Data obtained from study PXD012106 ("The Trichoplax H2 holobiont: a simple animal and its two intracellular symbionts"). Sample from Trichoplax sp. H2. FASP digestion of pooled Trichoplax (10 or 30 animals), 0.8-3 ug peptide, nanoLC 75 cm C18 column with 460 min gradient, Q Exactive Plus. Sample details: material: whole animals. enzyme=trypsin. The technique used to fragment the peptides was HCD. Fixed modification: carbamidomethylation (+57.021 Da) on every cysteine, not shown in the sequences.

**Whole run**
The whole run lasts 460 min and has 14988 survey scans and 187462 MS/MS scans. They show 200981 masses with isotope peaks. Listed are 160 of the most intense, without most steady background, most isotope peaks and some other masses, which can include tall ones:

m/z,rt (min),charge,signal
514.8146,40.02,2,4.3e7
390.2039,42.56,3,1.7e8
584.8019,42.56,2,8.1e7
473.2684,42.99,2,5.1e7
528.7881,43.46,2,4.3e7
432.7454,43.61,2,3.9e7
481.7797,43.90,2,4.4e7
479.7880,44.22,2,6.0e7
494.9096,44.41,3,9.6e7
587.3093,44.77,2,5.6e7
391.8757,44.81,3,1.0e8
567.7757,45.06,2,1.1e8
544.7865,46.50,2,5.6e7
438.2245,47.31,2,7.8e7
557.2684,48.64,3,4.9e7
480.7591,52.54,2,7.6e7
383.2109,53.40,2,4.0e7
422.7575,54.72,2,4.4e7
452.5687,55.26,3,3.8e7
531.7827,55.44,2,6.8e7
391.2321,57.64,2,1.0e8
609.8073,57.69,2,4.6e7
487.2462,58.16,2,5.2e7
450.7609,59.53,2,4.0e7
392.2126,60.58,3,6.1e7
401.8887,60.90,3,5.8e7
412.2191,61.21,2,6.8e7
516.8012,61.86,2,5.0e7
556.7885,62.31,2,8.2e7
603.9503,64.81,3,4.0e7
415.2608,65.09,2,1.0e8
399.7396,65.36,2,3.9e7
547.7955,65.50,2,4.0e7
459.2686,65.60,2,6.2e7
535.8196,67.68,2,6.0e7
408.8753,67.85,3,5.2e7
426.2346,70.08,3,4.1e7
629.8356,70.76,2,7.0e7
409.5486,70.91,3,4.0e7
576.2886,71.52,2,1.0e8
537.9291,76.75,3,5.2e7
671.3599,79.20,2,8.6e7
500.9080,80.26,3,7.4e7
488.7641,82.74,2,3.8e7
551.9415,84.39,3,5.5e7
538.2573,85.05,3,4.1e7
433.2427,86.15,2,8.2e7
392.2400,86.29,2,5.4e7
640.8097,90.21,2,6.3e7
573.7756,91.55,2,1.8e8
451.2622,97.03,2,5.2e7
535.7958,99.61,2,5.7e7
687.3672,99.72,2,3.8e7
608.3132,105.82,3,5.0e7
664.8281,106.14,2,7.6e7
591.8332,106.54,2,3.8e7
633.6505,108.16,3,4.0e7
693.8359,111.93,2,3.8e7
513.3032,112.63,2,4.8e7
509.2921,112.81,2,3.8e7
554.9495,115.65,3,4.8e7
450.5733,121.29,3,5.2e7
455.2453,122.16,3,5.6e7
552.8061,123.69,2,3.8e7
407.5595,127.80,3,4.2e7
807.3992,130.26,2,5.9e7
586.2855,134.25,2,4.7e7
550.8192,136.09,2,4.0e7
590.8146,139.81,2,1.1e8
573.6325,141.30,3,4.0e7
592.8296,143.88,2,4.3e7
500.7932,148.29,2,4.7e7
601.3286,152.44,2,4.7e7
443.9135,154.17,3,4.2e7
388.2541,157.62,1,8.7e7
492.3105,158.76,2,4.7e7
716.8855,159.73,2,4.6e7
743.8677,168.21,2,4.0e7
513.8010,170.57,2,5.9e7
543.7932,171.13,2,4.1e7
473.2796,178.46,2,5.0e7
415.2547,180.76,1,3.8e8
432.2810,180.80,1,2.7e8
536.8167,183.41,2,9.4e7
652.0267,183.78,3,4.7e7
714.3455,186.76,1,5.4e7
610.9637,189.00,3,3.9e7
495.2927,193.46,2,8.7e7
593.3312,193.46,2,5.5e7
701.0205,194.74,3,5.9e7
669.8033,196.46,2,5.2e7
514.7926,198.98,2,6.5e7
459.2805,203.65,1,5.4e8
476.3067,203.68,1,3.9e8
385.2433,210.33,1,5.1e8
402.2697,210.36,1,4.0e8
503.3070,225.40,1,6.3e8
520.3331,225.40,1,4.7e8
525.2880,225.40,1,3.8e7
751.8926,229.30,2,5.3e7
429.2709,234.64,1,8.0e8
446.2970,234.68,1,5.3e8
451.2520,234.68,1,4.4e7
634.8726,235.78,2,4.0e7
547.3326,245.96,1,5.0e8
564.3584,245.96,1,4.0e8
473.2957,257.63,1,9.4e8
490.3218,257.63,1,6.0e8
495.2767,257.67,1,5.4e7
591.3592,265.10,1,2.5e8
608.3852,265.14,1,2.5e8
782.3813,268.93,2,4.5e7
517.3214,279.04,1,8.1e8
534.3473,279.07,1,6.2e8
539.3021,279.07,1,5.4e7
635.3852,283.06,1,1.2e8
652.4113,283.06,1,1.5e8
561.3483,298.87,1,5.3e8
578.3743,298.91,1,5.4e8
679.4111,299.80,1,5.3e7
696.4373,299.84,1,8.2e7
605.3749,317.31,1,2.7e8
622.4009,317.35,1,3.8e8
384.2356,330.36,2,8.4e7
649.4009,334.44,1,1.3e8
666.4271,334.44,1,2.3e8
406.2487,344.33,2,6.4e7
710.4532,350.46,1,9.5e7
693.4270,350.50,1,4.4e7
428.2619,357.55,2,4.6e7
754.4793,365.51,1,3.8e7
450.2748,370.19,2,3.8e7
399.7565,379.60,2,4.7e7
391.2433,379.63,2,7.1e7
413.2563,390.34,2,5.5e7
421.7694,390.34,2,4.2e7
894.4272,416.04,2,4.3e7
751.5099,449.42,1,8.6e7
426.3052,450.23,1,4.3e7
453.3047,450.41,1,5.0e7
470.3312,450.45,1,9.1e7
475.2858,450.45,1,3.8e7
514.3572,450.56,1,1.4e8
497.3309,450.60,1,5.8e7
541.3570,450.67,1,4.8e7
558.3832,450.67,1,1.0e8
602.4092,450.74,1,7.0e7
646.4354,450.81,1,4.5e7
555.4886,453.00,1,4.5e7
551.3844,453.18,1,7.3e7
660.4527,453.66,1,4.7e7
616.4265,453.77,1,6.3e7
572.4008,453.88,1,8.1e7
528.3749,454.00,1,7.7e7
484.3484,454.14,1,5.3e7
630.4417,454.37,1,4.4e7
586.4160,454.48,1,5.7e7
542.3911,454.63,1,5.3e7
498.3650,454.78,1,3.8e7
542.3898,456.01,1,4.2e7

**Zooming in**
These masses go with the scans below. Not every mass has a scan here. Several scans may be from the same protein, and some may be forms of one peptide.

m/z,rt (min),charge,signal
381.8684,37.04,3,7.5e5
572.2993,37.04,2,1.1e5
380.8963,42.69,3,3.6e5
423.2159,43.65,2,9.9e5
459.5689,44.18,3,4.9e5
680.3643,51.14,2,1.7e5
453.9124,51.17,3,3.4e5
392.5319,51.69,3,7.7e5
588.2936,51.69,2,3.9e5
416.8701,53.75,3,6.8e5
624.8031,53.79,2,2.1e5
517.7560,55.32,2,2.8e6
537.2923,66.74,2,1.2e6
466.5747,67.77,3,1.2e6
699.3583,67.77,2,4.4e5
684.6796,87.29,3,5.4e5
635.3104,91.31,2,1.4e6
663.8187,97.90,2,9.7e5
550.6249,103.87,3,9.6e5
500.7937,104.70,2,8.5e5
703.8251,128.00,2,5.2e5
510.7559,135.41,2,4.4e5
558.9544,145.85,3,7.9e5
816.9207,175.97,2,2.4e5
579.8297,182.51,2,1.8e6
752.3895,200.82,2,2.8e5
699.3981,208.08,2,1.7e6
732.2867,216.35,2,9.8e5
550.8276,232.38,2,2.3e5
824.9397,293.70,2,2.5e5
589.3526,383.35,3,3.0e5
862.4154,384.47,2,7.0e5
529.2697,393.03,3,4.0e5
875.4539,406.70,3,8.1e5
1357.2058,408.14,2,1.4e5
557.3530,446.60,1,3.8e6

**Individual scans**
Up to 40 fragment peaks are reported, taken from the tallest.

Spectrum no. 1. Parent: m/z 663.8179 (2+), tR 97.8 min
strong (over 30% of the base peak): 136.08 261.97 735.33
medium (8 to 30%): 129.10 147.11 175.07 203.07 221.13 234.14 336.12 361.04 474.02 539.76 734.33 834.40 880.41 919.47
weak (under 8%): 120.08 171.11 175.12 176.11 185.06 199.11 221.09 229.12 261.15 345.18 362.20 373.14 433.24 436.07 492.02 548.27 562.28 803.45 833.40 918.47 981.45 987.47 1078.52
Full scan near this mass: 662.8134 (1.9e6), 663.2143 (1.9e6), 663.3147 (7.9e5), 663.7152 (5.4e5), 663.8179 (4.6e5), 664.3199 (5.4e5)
Leading candidate: FTPTSSGPNSFGK (confidence 0.90)
Labelled peaks: imm F (120.08), y1-H2O (129.10), y1 (147.11), a2 (221.13), y11^2+ (539.76), y9 (880.41), y10 (981.45), y11 (1078.52)

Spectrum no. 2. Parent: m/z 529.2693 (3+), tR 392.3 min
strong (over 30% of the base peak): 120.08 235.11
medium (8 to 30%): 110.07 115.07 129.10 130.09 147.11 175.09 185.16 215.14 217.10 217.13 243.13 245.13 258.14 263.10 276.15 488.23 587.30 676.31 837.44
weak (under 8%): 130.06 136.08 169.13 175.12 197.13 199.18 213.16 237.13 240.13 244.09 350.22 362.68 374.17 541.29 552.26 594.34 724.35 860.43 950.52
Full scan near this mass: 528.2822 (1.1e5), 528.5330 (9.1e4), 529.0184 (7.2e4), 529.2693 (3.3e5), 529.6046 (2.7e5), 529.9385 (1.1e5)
Leading candidate: DFEIMIIHVPDEK (confidence 0.99)
Labelled peaks: imm H (110.07), imm F (120.08), y1-H2O (129.10), y1-NH3 (130.09), y1 (147.11), internal-VP-CO (169.13), internal-VP (197.13), internal-EI-CO (215.14), internal-IM-CO (217.13), a2 (235.11), internal-HV (237.13), internal-EI (243.13), internal-IM (245.13), y2-H2O (258.14), b2 (263.10), y2 (276.15), internal-IHV (350.22), y6^2+ (362.68), internal-EIM (374.17), y4 (488.23), y9^2+ (541.29), y5 (587.30), y6 (724.35), y7 (837.44), y8 (950.52)

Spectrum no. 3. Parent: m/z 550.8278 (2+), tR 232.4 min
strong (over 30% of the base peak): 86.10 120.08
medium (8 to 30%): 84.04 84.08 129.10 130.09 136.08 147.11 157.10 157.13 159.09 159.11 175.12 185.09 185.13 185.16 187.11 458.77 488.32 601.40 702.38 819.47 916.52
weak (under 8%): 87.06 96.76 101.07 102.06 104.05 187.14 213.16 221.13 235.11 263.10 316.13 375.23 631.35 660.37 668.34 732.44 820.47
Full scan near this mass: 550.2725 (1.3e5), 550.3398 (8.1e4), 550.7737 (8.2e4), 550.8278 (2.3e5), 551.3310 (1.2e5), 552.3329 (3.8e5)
Leading candidate: IAPSMILSLR (confidence 0.99)
Labelled peaks: imm L/I (86.10), imm M (104.05), internal-PS-CO (157.10), a2 (157.13), y1 (175.12), internal-PS (185.09), b2 (185.13), internal-PSM (316.13), y3 (375.23), y8^2+ (458.77), y4 (488.32), y5 (601.40), y6 (732.44), y7 (819.47), y8 (916.52)

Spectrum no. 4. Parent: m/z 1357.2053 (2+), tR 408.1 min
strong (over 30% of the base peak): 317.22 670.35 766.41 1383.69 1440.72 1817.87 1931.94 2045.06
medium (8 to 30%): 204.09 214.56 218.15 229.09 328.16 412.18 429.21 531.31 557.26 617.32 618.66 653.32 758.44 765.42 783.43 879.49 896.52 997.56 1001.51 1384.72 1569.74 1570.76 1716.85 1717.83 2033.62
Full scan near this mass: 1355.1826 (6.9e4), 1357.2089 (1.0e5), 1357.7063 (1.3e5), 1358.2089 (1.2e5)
Leading candidate: NNVTQLLLTFEGPGLDQDNIDVVAK (confidence 0.99)
Labelled peaks: y2 (218.15), b2 (229.09), y3 (317.22), b3 (328.16), b4-NH3 (412.18), b4 (429.21), y5 (531.31), b5 (557.26), b6-NH3 (653.32), b6 (670.35), y7 (758.44), b7-H2O (765.42), b7-NH3 (766.41), b7 (783.43), b8-NH3 (879.49), b8 (896.52), b9 (997.56), y9 (1001.51), y13 (1383.69), y14 (1440.72), y15 (1569.74), y16 (1716.85), y17 (1817.87)

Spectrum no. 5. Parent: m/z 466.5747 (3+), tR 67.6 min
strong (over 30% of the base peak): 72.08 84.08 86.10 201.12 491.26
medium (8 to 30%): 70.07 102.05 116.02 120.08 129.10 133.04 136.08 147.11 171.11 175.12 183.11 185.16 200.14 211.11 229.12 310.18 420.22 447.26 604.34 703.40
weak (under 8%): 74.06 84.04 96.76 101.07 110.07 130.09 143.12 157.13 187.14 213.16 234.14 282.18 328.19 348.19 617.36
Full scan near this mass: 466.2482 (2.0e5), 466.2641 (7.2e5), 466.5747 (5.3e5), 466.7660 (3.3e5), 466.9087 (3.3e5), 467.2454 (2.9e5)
Leading candidate: KLYESCGIVNSK (confidence 0.90)
Labelled peaks: imm V (72.08), y1^2+ (74.06), imm E-H2O (84.04), imm K-NH3 (84.08), imm L/I (86.10), imm E (102.05), y1-H2O (129.10), y1-NH3 (130.09), imm C(cam) (133.04), imm Y (136.08), y1 (147.11), y2 (234.14), y3 (348.19), y4 (447.26), y6 (617.36)

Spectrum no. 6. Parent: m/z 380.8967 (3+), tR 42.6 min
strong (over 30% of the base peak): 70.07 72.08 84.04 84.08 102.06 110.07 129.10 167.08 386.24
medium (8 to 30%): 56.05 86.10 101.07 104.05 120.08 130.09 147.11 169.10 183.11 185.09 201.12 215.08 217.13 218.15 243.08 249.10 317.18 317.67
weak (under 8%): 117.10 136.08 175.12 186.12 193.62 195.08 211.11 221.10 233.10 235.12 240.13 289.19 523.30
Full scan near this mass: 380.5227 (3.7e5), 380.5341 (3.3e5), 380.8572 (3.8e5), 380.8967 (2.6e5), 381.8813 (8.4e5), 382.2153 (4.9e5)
Leading candidate: KGEVEVVRPK (confidence 0.60)
Labelled peaks: imm P (70.07), imm V (72.08), imm E-H2O (84.04), imm K-NH3 (84.08), imm E (102.06), y1-H2O (129.10), y1-NH3 (130.09), y1 (147.11), b2-NH3 (169.10), b2 (186.12)

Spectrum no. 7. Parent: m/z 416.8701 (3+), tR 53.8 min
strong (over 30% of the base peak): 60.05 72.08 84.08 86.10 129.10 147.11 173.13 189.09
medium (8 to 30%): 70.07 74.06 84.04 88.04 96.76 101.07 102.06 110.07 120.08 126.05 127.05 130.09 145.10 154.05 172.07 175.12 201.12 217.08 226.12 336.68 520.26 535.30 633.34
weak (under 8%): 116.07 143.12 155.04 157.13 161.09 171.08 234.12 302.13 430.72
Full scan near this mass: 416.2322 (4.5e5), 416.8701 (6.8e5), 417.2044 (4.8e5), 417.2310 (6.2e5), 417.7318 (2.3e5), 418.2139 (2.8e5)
Leading candidate: SETASTHFNVR (confidence 0.99)
Labelled peaks: a1 (60.05), imm V (72.08), imm T (74.06), imm E-H2O (84.04), imm E (102.06), imm H (110.07), imm F (120.08), y1 (175.12), a2 (189.09), b2 (217.08), internal-ETA (302.13), y5^2+ (336.68), y7^2+ (430.72), y4 (535.30)

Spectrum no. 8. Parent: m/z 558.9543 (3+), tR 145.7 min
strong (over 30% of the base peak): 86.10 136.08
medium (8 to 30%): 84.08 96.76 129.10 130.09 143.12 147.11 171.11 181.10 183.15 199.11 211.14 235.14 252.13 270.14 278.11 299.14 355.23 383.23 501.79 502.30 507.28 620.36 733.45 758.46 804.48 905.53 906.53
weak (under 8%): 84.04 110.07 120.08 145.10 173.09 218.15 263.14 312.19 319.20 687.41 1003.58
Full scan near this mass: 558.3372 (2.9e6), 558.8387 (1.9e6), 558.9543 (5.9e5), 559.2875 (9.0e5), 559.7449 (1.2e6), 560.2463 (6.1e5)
Leading candidate: VYYYDGGVASSLKPR (confidence 0.60)
Labelled peaks: imm K-NH3 (84.08), imm L/I (86.10), imm Y (136.08), a2 (235.14), b2 (263.14), y6 (687.41), y7 (758.46)
Apparently also in the isolation window: IPTAILSTTAK [z=2] - y1 (147.11), b2 (211.14), y2 (218.15), b3 (312.19), y3 (319.20), b4 (383.23), y5 (507.28), y6 (620.36), y7 (733.45), y8 (804.48), y9 (905.53)

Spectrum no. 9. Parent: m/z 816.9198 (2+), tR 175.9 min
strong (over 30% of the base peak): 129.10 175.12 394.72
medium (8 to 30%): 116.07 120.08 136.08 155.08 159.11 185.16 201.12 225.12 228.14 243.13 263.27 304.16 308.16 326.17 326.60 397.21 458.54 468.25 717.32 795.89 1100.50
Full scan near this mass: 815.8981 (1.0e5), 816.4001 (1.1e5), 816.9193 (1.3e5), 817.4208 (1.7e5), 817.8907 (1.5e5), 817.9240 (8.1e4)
Leading candidate: [-17.0265]-QLTAAYVDRENTIR (confidence 0.90)
Labelled peaks: imm Y (136.08), y1 (175.12), b2 (225.12), b3-H2O (308.16), b3 (326.17), b4 (397.21), b5 (468.25)

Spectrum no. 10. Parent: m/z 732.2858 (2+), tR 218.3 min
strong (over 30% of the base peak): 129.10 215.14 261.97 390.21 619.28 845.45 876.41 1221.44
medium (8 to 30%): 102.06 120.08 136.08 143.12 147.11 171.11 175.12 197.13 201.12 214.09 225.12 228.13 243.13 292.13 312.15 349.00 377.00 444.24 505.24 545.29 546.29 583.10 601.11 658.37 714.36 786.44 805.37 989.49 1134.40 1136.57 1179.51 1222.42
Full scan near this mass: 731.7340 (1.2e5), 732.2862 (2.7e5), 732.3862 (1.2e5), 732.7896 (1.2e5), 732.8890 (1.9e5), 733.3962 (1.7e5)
Leading candidate: no peptide assigned

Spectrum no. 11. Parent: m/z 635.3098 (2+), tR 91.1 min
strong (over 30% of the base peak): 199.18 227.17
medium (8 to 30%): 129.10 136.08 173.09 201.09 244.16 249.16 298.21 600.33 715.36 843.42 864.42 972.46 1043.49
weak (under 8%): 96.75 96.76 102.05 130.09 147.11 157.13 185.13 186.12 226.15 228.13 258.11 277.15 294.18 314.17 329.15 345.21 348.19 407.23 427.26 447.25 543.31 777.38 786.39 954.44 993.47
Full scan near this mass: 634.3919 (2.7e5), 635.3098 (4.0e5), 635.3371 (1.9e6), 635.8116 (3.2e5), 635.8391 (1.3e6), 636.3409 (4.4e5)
Against scan 5, this peptide measures about 128.10 Da lighter. Recurring here: that scan's y1, y3 and y4.
Leading candidate: LYESCGIVNSK (confidence 0.99)
Labelled peaks: imm E (102.05), y1-H2O (129.10), y1-NH3 (130.09), imm Y (136.08), y1 (147.11), a2 (249.16), b2 (277.15), y3 (348.19), y4 (447.25), y5-NH3 (543.31), y6-NH3 (600.33), y7 (777.38), y8 (864.42), y9 (993.47)

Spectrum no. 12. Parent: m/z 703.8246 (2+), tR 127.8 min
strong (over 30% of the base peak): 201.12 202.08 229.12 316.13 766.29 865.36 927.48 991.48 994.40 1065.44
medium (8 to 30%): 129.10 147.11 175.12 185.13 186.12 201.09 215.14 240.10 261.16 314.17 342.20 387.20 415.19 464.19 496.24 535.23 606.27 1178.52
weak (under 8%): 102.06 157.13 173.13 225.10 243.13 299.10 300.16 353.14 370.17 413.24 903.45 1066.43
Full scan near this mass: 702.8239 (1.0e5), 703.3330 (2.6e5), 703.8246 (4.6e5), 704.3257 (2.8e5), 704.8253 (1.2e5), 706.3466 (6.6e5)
Leading candidate: VELAEVCAACER (confidence 0.99)
Labelled peaks: imm E (102.06), internal-LA-CO (157.13), y1 (175.12), internal-LA (185.13), internal-AE (201.09), a2 (201.12), internal-EL-CO (215.14), b2 (229.12), internal-EL (243.13), internal-AEV (300.16), internal-ELA (314.17), b3 (342.20), b4 (413.24), y3 (464.19), y4 (535.23), y5 (606.27), y6 (766.29), y7 (865.36), y8 (994.40), y9 (1065.44), y10 (1178.52)

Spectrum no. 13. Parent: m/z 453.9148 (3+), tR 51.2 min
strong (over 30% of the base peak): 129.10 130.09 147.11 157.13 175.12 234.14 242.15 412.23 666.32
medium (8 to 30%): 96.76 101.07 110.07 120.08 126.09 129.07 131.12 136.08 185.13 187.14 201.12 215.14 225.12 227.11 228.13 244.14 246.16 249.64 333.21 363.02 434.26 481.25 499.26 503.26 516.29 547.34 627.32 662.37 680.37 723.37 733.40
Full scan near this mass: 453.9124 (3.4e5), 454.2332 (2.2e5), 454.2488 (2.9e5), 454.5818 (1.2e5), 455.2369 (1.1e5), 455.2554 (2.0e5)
Leading candidate: SRPASQADLTVSK (confidence 0.90)
Labelled peaks: imm Q (101.07), y1-H2O (129.10), y1-NH3 (130.09), y1 (147.11), b2-NH3 (227.11), y2 (234.14), b2 (244.14), y3 (333.21), b4 (412.23), y4 (434.26), b5-H2O (481.25), b5 (499.26), y5 (547.34), b6 (627.32), y6 (662.37), y7 (733.40)

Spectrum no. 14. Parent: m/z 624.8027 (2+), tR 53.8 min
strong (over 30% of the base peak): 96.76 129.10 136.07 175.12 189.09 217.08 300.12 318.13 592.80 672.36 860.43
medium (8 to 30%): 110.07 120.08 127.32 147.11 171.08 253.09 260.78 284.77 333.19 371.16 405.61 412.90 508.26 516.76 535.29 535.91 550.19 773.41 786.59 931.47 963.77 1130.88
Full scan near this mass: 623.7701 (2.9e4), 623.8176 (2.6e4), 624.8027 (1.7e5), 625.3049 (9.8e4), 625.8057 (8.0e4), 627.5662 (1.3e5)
The same neutral mass as scan 7, at another charge and at about the same time. Shared peaks include that scan's b2, y1 and y4.
Leading candidate: SETASTHFNVR (confidence 0.99)
Labelled peaks: imm H (110.07), imm F (120.08), y1 (175.12), a2 (189.09), b2 (217.08), b3-H2O (300.12), b3 (318.13), b4-H2O (371.16), y9^2+ (516.76), y4 (535.29), y5 (672.36), y6 (773.41), y7 (860.43), y8 (931.47)

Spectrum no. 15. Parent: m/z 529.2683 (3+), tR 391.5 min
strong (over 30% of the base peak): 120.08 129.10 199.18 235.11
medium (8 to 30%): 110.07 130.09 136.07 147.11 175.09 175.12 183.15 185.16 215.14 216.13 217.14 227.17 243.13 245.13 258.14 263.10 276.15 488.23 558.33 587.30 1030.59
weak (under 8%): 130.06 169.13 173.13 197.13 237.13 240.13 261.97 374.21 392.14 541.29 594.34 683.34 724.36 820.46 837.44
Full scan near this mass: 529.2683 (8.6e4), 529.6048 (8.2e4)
The same precursor as scan 2. Recurring here: scan 2's b2, y1, y2, y4, y5, y6, y7 and y9^2+.
Leading candidate: DFEIMIIHVPDEK (confidence 0.99)
Labelled peaks: imm H (110.07), imm F (120.08), y1-H2O (129.10), y1-NH3 (130.09), y1 (147.11), internal-VP-CO (169.13), internal-VP (197.13), internal-II-CO (199.18), internal-EI-CO (215.14), internal-IM-CO (217.14), internal-II (227.17), a2 (235.11), internal-HV (237.13), internal-EI (243.13), internal-IM (245.13), y2-H2O (258.14), b2 (263.10), y2 (276.15), b3 (392.14), y4 (488.23), y9^2+ (541.29), y5 (587.30), y6 (724.36), y7 (837.44)

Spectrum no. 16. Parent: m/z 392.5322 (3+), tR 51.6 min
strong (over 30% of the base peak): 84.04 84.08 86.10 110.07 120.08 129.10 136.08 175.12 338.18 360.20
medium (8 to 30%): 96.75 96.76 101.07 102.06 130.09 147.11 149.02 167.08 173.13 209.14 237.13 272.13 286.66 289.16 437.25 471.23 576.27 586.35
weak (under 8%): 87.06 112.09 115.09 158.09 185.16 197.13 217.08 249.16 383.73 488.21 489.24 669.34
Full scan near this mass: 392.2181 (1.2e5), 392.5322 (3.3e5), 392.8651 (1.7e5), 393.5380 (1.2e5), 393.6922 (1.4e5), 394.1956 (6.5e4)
Leading candidate: SLHVYSEANR (confidence 0.99)
Labelled peaks: imm E-H2O (84.04), imm L/I (86.10), imm N (87.06), imm E (102.06), imm H (110.07), imm R-NH3 (112.09), imm Y (136.08), y1-NH3 (158.09), a2 (173.13), y1 (175.12), internal-HV-CO (209.14), internal-SE (217.08), internal-HV (237.13), y2-NH3 (272.13), y2 (289.16), b3 (338.18), y3 (360.20), b4 (437.25), y4-H2O (471.23), y4 (489.24), y5 (576.27), b6-H2O (669.34)

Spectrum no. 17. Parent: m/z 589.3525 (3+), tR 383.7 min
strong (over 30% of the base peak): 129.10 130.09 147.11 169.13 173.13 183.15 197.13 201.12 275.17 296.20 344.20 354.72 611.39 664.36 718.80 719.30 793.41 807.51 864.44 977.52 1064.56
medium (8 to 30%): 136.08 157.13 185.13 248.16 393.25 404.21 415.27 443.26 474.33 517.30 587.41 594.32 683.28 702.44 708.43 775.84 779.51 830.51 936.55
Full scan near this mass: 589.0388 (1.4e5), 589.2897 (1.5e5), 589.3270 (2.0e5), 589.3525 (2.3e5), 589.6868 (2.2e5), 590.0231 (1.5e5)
Leading candidate: VLRIEPVEQDILLTK (confidence 0.99)
Labelled peaks: y1-H2O (129.10), y1-NH3 (130.09), y1 (147.11), y2 (248.16), b6^2+ (354.72), y4 (474.33), y5 (587.41), b5 (611.39), y6 (702.44), b6 (708.43), a7 (779.51), b7 (807.51), b8 (936.55)
Apparently also in the isolation window: LSLAEFIEGAK [z=2] - b2 (201.12), y3 (275.17), y4 (404.21), y5 (517.30), y6 (664.36), y7 (793.41), y8 (864.44), y9 (977.52), y10 (1064.56)

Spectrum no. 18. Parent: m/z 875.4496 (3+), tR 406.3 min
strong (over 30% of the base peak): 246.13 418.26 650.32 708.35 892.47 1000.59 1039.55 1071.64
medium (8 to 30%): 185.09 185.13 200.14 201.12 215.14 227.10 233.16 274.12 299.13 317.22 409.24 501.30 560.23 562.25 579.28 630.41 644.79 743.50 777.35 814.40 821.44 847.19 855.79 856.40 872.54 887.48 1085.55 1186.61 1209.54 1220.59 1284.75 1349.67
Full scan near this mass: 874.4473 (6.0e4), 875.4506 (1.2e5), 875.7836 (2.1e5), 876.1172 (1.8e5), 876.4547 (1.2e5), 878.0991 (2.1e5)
Leading candidate: AIPSNFEENLDKNLFALPSDYVK (confidence 0.90)
Labelled peaks: b2 (185.13), internal-PSN (299.13), y3 (409.24), internal-PSDYV (562.25), y6 (708.35), y7 (821.44), y8 (892.47), y9 (1039.55), y21^2+ (1220.59)

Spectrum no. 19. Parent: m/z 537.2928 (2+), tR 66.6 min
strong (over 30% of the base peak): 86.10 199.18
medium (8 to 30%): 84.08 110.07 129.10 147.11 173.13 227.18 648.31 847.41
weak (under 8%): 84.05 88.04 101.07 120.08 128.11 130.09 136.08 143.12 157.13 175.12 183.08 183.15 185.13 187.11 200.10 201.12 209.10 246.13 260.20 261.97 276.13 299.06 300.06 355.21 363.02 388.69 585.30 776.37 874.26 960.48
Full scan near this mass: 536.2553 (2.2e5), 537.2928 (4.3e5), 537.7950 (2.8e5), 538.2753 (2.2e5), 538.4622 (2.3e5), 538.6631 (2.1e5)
Leading candidate: ILAQCNNLK (confidence 0.99)
Labelled peaks: imm Q-NH3 (84.05), imm K-NH3 (84.08), imm L/I (86.10), imm Q (101.07), y1-H2O (129.10), y1-NH3 (130.09), y1 (147.11), internal-LA-CO (157.13), internal-LA (185.13), a2 (199.18), internal-AQ (200.10), b2 (227.18), y2 (260.20), y6^2+ (388.69), y5 (648.31), y6 (776.37), y7 (847.41), y8 (960.48)

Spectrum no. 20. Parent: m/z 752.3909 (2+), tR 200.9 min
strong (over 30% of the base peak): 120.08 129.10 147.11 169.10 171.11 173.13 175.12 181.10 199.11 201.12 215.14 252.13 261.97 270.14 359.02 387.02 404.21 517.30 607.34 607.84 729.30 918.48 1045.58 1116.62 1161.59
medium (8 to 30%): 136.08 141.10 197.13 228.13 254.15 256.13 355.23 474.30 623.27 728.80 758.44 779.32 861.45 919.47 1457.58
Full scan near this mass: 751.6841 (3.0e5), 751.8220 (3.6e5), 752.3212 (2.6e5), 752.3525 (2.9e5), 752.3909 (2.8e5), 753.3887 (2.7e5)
Leading candidate: LTGAGWGGCAVSIVR (confidence 0.90)
Labelled peaks: y1 (175.12), b2-H2O (197.13), b2 (215.14), b3-H2O (254.15), y4 (474.30), y8 (861.45), y9 (918.48)

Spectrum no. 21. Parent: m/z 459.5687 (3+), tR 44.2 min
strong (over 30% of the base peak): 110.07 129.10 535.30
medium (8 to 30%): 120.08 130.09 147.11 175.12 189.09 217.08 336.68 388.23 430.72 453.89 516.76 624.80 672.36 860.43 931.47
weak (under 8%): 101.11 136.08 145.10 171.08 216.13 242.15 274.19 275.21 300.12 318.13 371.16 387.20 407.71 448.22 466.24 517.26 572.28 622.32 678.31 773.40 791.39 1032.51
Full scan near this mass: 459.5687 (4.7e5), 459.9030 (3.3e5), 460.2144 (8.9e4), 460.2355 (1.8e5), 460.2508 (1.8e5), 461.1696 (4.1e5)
Compared with scan 14, the neutral mass is about 128.09 Da heavier. Recurring here: scan 14's y1, y4, y5, y6, y7, y8 and y9^2+.
Leading candidate: KSETASTHFNVR (confidence 0.99)
Labelled peaks: a1 (101.11), imm H (110.07), imm F (120.08), internal-ST-H2O (171.08), y1 (175.12), internal-ST (189.09), b2 (216.13), internal-SE (217.08), y2 (274.19), internal-SET-H2O (300.12), internal-SET (318.13), y5^2+ (336.68), y6^2+ (387.20), y3 (388.23), y7^2+ (430.72), prec-NH3^3+ (453.89), y8^2+ (466.24), y9^2+ (516.76), b5 (517.26), y4 (535.30), y10-H2O^2+ (572.28), y11^2+ (624.80), y5 (672.36), y6 (773.40), y7 (860.43), y8 (931.47), y9 (1032.51)

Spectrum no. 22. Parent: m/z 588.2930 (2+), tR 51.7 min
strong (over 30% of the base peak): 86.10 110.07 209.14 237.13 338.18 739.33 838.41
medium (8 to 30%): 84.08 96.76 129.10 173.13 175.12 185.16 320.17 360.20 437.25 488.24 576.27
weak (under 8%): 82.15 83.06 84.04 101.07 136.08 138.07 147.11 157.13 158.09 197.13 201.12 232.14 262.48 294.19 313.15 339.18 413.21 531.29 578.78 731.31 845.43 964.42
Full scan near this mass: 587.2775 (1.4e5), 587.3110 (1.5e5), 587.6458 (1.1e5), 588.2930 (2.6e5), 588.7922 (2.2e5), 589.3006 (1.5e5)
The same neutral mass as scan 16, in a different charge state and at about the same time. Recurring here: that scan's b3, b4, y1, y3 and y5.
Leading candidate: SLHVYSEANR (confidence 0.99)
Labelled peaks: imm E-H2O (84.04), imm L/I (86.10), imm H (110.07), imm Y (136.08), y1-NH3 (158.09), a2 (173.13), y1 (175.12), b2 (201.12), internal-HV-CO (209.14), internal-HV (237.13), b3-H2O (320.17), b3 (338.18), y3 (360.20), b4 (437.25), y8^2+ (488.24), y5 (576.27), y6 (739.33), y7 (838.41)

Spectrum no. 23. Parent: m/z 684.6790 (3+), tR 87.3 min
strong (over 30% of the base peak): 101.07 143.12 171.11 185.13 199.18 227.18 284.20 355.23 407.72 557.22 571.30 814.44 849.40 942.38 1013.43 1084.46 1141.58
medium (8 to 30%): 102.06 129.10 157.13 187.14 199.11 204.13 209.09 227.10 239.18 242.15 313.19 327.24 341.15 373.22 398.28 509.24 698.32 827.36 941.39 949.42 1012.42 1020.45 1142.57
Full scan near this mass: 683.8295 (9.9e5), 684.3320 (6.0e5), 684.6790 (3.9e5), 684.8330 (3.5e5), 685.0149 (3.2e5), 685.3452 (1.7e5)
Leading candidate: IIQPENTDPTEPSEKPTR (confidence 0.90)
Labelled peaks: imm Q (101.07), imm E (102.06), a2 (199.18), b2 (227.18), a3 (327.24), internal-PEN (341.15), b3 (355.23), y3 (373.22), y7^2+ (407.72), internal-PENTD (557.22), y10^2+ (571.30), y7 (814.44), y15^2+ (849.40), y10 (1141.58)
Apparently also in the isolation window: GILAADESTGTM[+15.9949]GK [z=2] - b2 (171.11), y2 (204.13), b3 (284.20), y5 (509.24), y9 (941.39), y10 (1012.42)

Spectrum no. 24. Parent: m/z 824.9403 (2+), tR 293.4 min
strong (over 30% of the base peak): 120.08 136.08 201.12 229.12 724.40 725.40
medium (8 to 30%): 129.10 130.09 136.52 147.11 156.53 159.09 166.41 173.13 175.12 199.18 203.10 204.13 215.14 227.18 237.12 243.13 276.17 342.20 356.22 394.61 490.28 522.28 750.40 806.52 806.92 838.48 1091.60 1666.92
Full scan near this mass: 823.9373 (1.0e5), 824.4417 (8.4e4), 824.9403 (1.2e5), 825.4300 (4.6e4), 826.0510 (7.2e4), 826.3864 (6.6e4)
Leading candidate: none found

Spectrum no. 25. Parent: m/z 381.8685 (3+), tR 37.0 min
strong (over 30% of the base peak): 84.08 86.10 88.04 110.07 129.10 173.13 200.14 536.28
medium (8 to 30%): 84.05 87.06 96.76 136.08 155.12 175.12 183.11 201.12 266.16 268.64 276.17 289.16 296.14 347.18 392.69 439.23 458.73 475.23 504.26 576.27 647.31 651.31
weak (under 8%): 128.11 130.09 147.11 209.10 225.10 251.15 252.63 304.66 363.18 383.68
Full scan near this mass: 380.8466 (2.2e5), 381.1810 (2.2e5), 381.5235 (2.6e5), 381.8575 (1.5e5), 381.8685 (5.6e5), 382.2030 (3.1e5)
Leading candidate: NLHKDPYTR (confidence 0.99)
Labelled peaks: imm K-NH3 (84.08), imm L/I (86.10), a1 (87.06), imm D (88.04), imm H (110.07), imm Y (136.08), y1 (175.12), a2 (200.14), internal-LH (251.15), internal-HK (266.16), y4^2+ (268.64), y2 (276.17), b5^2+ (304.66), b3-H2O (347.18), y3 (439.23), y7^2+ (458.73), y4 (536.28), y5 (651.31)

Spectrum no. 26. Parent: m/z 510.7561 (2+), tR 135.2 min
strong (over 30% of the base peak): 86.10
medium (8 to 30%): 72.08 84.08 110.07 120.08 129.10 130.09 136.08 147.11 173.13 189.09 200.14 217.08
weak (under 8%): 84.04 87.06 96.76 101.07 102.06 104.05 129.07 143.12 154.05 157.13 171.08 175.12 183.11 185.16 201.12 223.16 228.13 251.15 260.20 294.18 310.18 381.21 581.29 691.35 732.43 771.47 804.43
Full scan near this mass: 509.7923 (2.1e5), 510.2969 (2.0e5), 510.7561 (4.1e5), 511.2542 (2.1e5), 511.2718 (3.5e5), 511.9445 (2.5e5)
Leading candidate: SEIFYAYK (confidence 0.99)
Labelled peaks: imm E-H2O (84.04), imm K-NH3 (84.08), imm L/I (86.10), imm E (102.06), imm F (120.08), y1-H2O (129.10), y1-NH3 (130.09), imm Y (136.08), y1 (147.11), a2 (189.09), b2 (217.08), y2 (310.18), y3 (381.21), y5 (691.35), y6 (804.43)

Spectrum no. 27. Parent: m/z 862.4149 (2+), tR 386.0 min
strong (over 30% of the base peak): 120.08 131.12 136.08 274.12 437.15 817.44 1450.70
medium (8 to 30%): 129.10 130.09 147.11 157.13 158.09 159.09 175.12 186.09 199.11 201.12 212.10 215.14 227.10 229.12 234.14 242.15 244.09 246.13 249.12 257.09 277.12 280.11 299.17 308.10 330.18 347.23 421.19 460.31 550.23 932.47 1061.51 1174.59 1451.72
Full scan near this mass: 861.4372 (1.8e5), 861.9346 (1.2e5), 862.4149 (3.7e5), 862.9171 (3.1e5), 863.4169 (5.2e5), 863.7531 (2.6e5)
Leading candidate: LCFELEDPEMLISK (confidence 0.99)
Labelled peaks: imm F (120.08), y1-H2O (129.10), y1-NH3 (130.09), y1 (147.11), internal-PE-CO (199.11), internal-IS (201.12), internal-PE (227.10), y2 (234.14), a2 (246.13), internal-FE-CO (249.12), b2 (274.12), internal-FE (277.12), internal-CF-CO (280.11), internal-CF (308.10), y3 (347.23), b3 (421.19), internal-CFE (437.15), y4 (460.31), b4 (550.23), y7 (817.44), y8 (932.47), y9 (1061.51), y10 (1174.59), y12 (1450.70)

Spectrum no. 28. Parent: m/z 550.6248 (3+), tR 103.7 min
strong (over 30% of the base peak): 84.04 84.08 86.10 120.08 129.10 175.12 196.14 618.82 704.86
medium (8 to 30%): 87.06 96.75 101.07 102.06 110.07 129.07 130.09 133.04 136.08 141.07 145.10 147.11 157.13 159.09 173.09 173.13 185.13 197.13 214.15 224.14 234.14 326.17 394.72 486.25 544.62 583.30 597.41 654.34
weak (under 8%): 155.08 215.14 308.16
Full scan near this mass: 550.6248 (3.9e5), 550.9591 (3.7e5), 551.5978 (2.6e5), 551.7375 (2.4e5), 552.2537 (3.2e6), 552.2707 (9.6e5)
Leading candidate: QLTAAYVDRENTIR (confidence 0.90)
Labelled peaks: imm E-H2O (84.04), imm L/I (86.10), imm N (87.06), a1 (101.07), imm E (102.06), imm Y (136.08), internal-TA-CO (145.10), internal-TA-H2O (155.08), internal-TA (173.09), y1 (175.12), internal-LT-H2O (197.13), a2 (214.15), internal-LT (215.14), b2-H2O (224.14), y5-NH3^2+ (308.16), b3-NH3 (326.17), y6^2+ (394.72), prec-H2O^3+ (544.62), y9^2+ (583.30), y10^2+ (618.82), y11^2+ (654.34), y12^2+ (704.86)

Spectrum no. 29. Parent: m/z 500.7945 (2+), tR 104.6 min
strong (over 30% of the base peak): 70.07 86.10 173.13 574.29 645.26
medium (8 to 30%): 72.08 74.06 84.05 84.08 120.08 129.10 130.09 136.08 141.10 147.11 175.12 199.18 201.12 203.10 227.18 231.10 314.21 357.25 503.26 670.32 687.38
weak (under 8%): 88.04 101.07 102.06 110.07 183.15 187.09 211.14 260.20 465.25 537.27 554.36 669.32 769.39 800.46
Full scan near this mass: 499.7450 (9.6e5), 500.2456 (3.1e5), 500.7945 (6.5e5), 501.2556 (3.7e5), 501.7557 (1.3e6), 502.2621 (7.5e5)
Leading candidate: SIILASGSPR (confidence 0.99)
Labelled peaks: imm P (70.07), imm L/I (86.10), a2 (173.13), y1 (175.12), internal-II-CO (199.18), b2 (201.12), internal-II (227.18), b3 (314.21), y5 (503.26), y6 (574.29), y7 (687.38), y8 (800.46)

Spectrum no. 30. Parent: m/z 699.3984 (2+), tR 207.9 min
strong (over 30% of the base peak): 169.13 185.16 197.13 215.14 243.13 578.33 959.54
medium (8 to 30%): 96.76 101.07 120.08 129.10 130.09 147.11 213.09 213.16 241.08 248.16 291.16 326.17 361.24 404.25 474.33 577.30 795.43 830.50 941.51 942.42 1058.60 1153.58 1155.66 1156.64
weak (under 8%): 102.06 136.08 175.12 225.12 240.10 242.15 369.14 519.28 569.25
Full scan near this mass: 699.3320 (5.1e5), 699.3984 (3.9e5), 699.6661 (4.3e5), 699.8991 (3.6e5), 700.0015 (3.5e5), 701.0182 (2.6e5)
Compared with scan 17, this peptide measures about 368.25 Da lighter. The peaks in common include that scan's y1, y2 and y4. Shifted by that mass: scan 17's b5 to 243.13 (b2 here).
Leading candidate: IEPVEQDILLTK (confidence 0.99)
Labelled peaks: imm Q (101.07), imm E (102.06), y1-H2O (129.10), y1-NH3 (130.09), y1 (147.11), a2 (215.14), b2-H2O (225.12), b2 (243.13), y2 (248.16), internal-EPV (326.17), y3 (361.24), y4 (474.33), internal-PVEQD (569.25), y10^2+ (578.33), y7 (830.50), y8 (959.54), y10 (1155.66)
Apparently also in the isolation window: VIEEQDDNPDFFKDLGSK [z=3] - b2 (213.16), y3 (291.16), y4 (404.25), y5 (519.28), y8 (941.51)

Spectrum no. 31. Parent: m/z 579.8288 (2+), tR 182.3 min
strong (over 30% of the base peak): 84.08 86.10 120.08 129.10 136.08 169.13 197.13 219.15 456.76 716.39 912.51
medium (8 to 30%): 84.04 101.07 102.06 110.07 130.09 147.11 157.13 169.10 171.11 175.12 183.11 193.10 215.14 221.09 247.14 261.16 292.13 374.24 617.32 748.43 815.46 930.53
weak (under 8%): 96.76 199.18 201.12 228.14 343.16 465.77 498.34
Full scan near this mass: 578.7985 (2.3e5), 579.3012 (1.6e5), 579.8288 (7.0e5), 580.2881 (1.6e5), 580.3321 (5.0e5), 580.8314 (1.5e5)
Leading candidate: FVPVVQDLGGK (confidence 0.99)
Labelled peaks: imm Q-NH3 (84.04), imm K-NH3 (84.08), imm L/I (86.10), imm Q (101.07), imm F (120.08), y1-H2O (129.10), y1-NH3 (130.09), y1 (147.11), internal-VP-CO (169.13), internal-LG (171.11), internal-VP (197.13), a2 (219.15), internal-VQ (228.14), b2 (247.14), y3 (261.16), internal-VQD (343.16), y4 (374.24), y9^2+ (456.76), y6 (617.32), y7 (716.39), y8 (815.46), y9 (912.51)

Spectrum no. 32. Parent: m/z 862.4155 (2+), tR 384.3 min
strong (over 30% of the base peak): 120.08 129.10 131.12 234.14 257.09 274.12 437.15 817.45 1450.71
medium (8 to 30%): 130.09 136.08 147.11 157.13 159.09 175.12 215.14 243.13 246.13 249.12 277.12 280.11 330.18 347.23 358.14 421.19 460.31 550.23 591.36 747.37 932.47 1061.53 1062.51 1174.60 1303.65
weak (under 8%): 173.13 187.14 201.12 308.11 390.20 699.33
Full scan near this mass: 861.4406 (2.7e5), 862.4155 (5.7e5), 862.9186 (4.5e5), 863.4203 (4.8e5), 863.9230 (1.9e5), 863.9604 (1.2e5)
Same precursor as scan 27, but 2 min earlier. The peaks in common include scan 27's y2, y3, y4, y7, y8, y9, y10 and y12.
Leading candidate: LCFELEDPEMLISK (confidence 0.99)
Labelled peaks: imm F (120.08), y1-H2O (129.10), y1-NH3 (130.09), y1 (147.11), internal-IS-CO (173.13), internal-IS (201.12), internal-EL-CO (215.14), y2 (234.14), internal-EL (243.13), a2 (246.13), internal-FE-CO (249.12), b2 (274.12), internal-FE (277.12), internal-CF-CO (280.11), internal-CF (308.11), y3 (347.23), internal-PEM (358.14), internal-FEL (390.20), b3 (421.19), internal-CFE (437.15), y4 (460.31), b4 (550.23), y5 (591.36), y7 (817.45), y8 (932.47), y9 (1061.53), y10 (1174.60), y11 (1303.65), y12 (1450.71)

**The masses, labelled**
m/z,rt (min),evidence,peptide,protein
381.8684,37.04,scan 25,NLHKDPYTR,N-acetylgalactosamine kinase (B3RLB9)
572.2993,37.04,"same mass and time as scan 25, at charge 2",NLHKDPYTR,N-acetylgalactosamine kinase (B3RLB9)
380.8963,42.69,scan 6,KGEVEVVRPK (uncertain),"Uncharacterized protein (B3RZW9), if the peptide is right"
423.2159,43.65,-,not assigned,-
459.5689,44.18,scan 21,KSETASTHFNVR,N-acetylgalactosamine kinase (B3RLB9)
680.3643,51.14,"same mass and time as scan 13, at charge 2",SRPASQADLTVSK,Uncharacterized protein (B3RZW9)
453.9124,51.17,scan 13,SRPASQADLTVSK,Uncharacterized protein (B3RZW9)
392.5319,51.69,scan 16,SLHVYSEANR,N-acetylgalactosamine kinase (B3RLB9)
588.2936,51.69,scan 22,SLHVYSEANR,N-acetylgalactosamine kinase (B3RLB9)
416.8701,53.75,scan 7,SETASTHFNVR,N-acetylgalactosamine kinase (B3RLB9)
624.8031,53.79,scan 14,SETASTHFNVR,N-acetylgalactosamine kinase (B3RLB9)
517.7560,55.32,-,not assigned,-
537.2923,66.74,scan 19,ILAQCNNLK,N-acetylgalactosamine kinase (B3RLB9)
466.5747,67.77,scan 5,KLYESCGIVNSK,FAM124 domain-containing protein (B3RPG1)
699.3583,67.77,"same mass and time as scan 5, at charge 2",KLYESCGIVNSK,FAM124 domain-containing protein (B3RPG1)
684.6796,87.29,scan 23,IIQPENTDPTEPSEKPTR,Uncharacterized protein (B3RZW9)
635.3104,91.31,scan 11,LYESCGIVNSK,FAM124 domain-containing protein (B3RPG1)
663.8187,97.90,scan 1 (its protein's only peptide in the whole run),FTPTSSGPNSFGK,PEST proteolytic signal-containing nuclear protein (B3S9K6) (rests on one peptide)
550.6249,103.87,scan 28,QLTAAYVDRENTIR,Protein MIX23 (B3RXP2)
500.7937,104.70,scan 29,SIILASGSPR,Uncharacterized protein (B3S0L9)
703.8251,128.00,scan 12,VELAEVCAACER,N-acetylgalactosamine kinase (B3RLB9)
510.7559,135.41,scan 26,SEIFYAYK,FAM124 domain-containing protein (B3RPG1)
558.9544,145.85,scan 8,VYYYDGGVASSLKPR (uncertain),"FAM124 domain-containing protein (B3RPG1), if the peptide is right"
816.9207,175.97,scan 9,[-17.0265]-QLTAAYVDRENTIR,Protein MIX23 (B3RXP2)
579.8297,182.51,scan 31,FVPVVQDLGGK,FAM124 domain-containing protein (B3RPG1)
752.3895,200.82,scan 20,LTGAGWGGCAVSIVR,N-acetylgalactosamine kinase (B3RLB9)
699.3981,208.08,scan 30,IEPVEQDILLTK,FAM124 domain-containing protein (B3RPG1)
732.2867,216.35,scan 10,not assigned,-
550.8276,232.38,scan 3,IAPSMILSLR,FAM124 domain-containing protein (B3RPG1)
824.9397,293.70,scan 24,not assigned,-
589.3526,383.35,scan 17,VLRIEPVEQDILLTK,FAM124 domain-containing protein (B3RPG1)
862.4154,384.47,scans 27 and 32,LCFELEDPEMLISK,FAM124 domain-containing protein (B3RPG1)
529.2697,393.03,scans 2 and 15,DFEIMIIHVPDEK,FAM124 domain-containing protein (B3RPG1)
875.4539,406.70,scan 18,AIPSNFEENLDKNLFALPSDYVK,Uncharacterized protein (B3S0L9)
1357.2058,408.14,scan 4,NNVTQLLLTFEGPGLDQDNIDVVAK,FAM124 domain-containing protein (B3RPG1)
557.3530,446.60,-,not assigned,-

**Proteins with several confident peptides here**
- Scans 2, 3, 4, 5, 11, 15, 17, 26, 27, 30, 31 and 32: 10 peptides of FAM124 domain-containing protein (TRIADDRAFT_53522, B3RPG1, Trichoplax adhaerens). These scans cover residues 59-95, 140-154, 211-231, 261-268, 332-344 and 353-366 of its 401 residues. Scan 8 may belong here too.
- Scans 7, 12, 14, 16, 19, 20, 21, 22 and 25: 7 peptides of N-acetylgalactosamine kinase (TRIADDRAFT_51952, B3RLB9, Trichoplax adhaerens). These scans cover residues 177-188, 242-253, 263-271, 299-307, 342-351 and 409-423 of its 468 residues.
- Scans 13 and 23: 2 peptides of Uncharacterized protein (TRIADDRAFT_57603, B3RZW9, Trichoplax adhaerens). These scans cover residues 32-44 and 188-205 of its 288 residues. Scan 6 may belong here too.
- Scans 18 and 29: 2 peptides of Uncharacterized protein (TRIADDRAFT_57097, B3S0L9, Trichoplax adhaerens). These scans cover residues 13-22 and 36-58 of its 165 residues.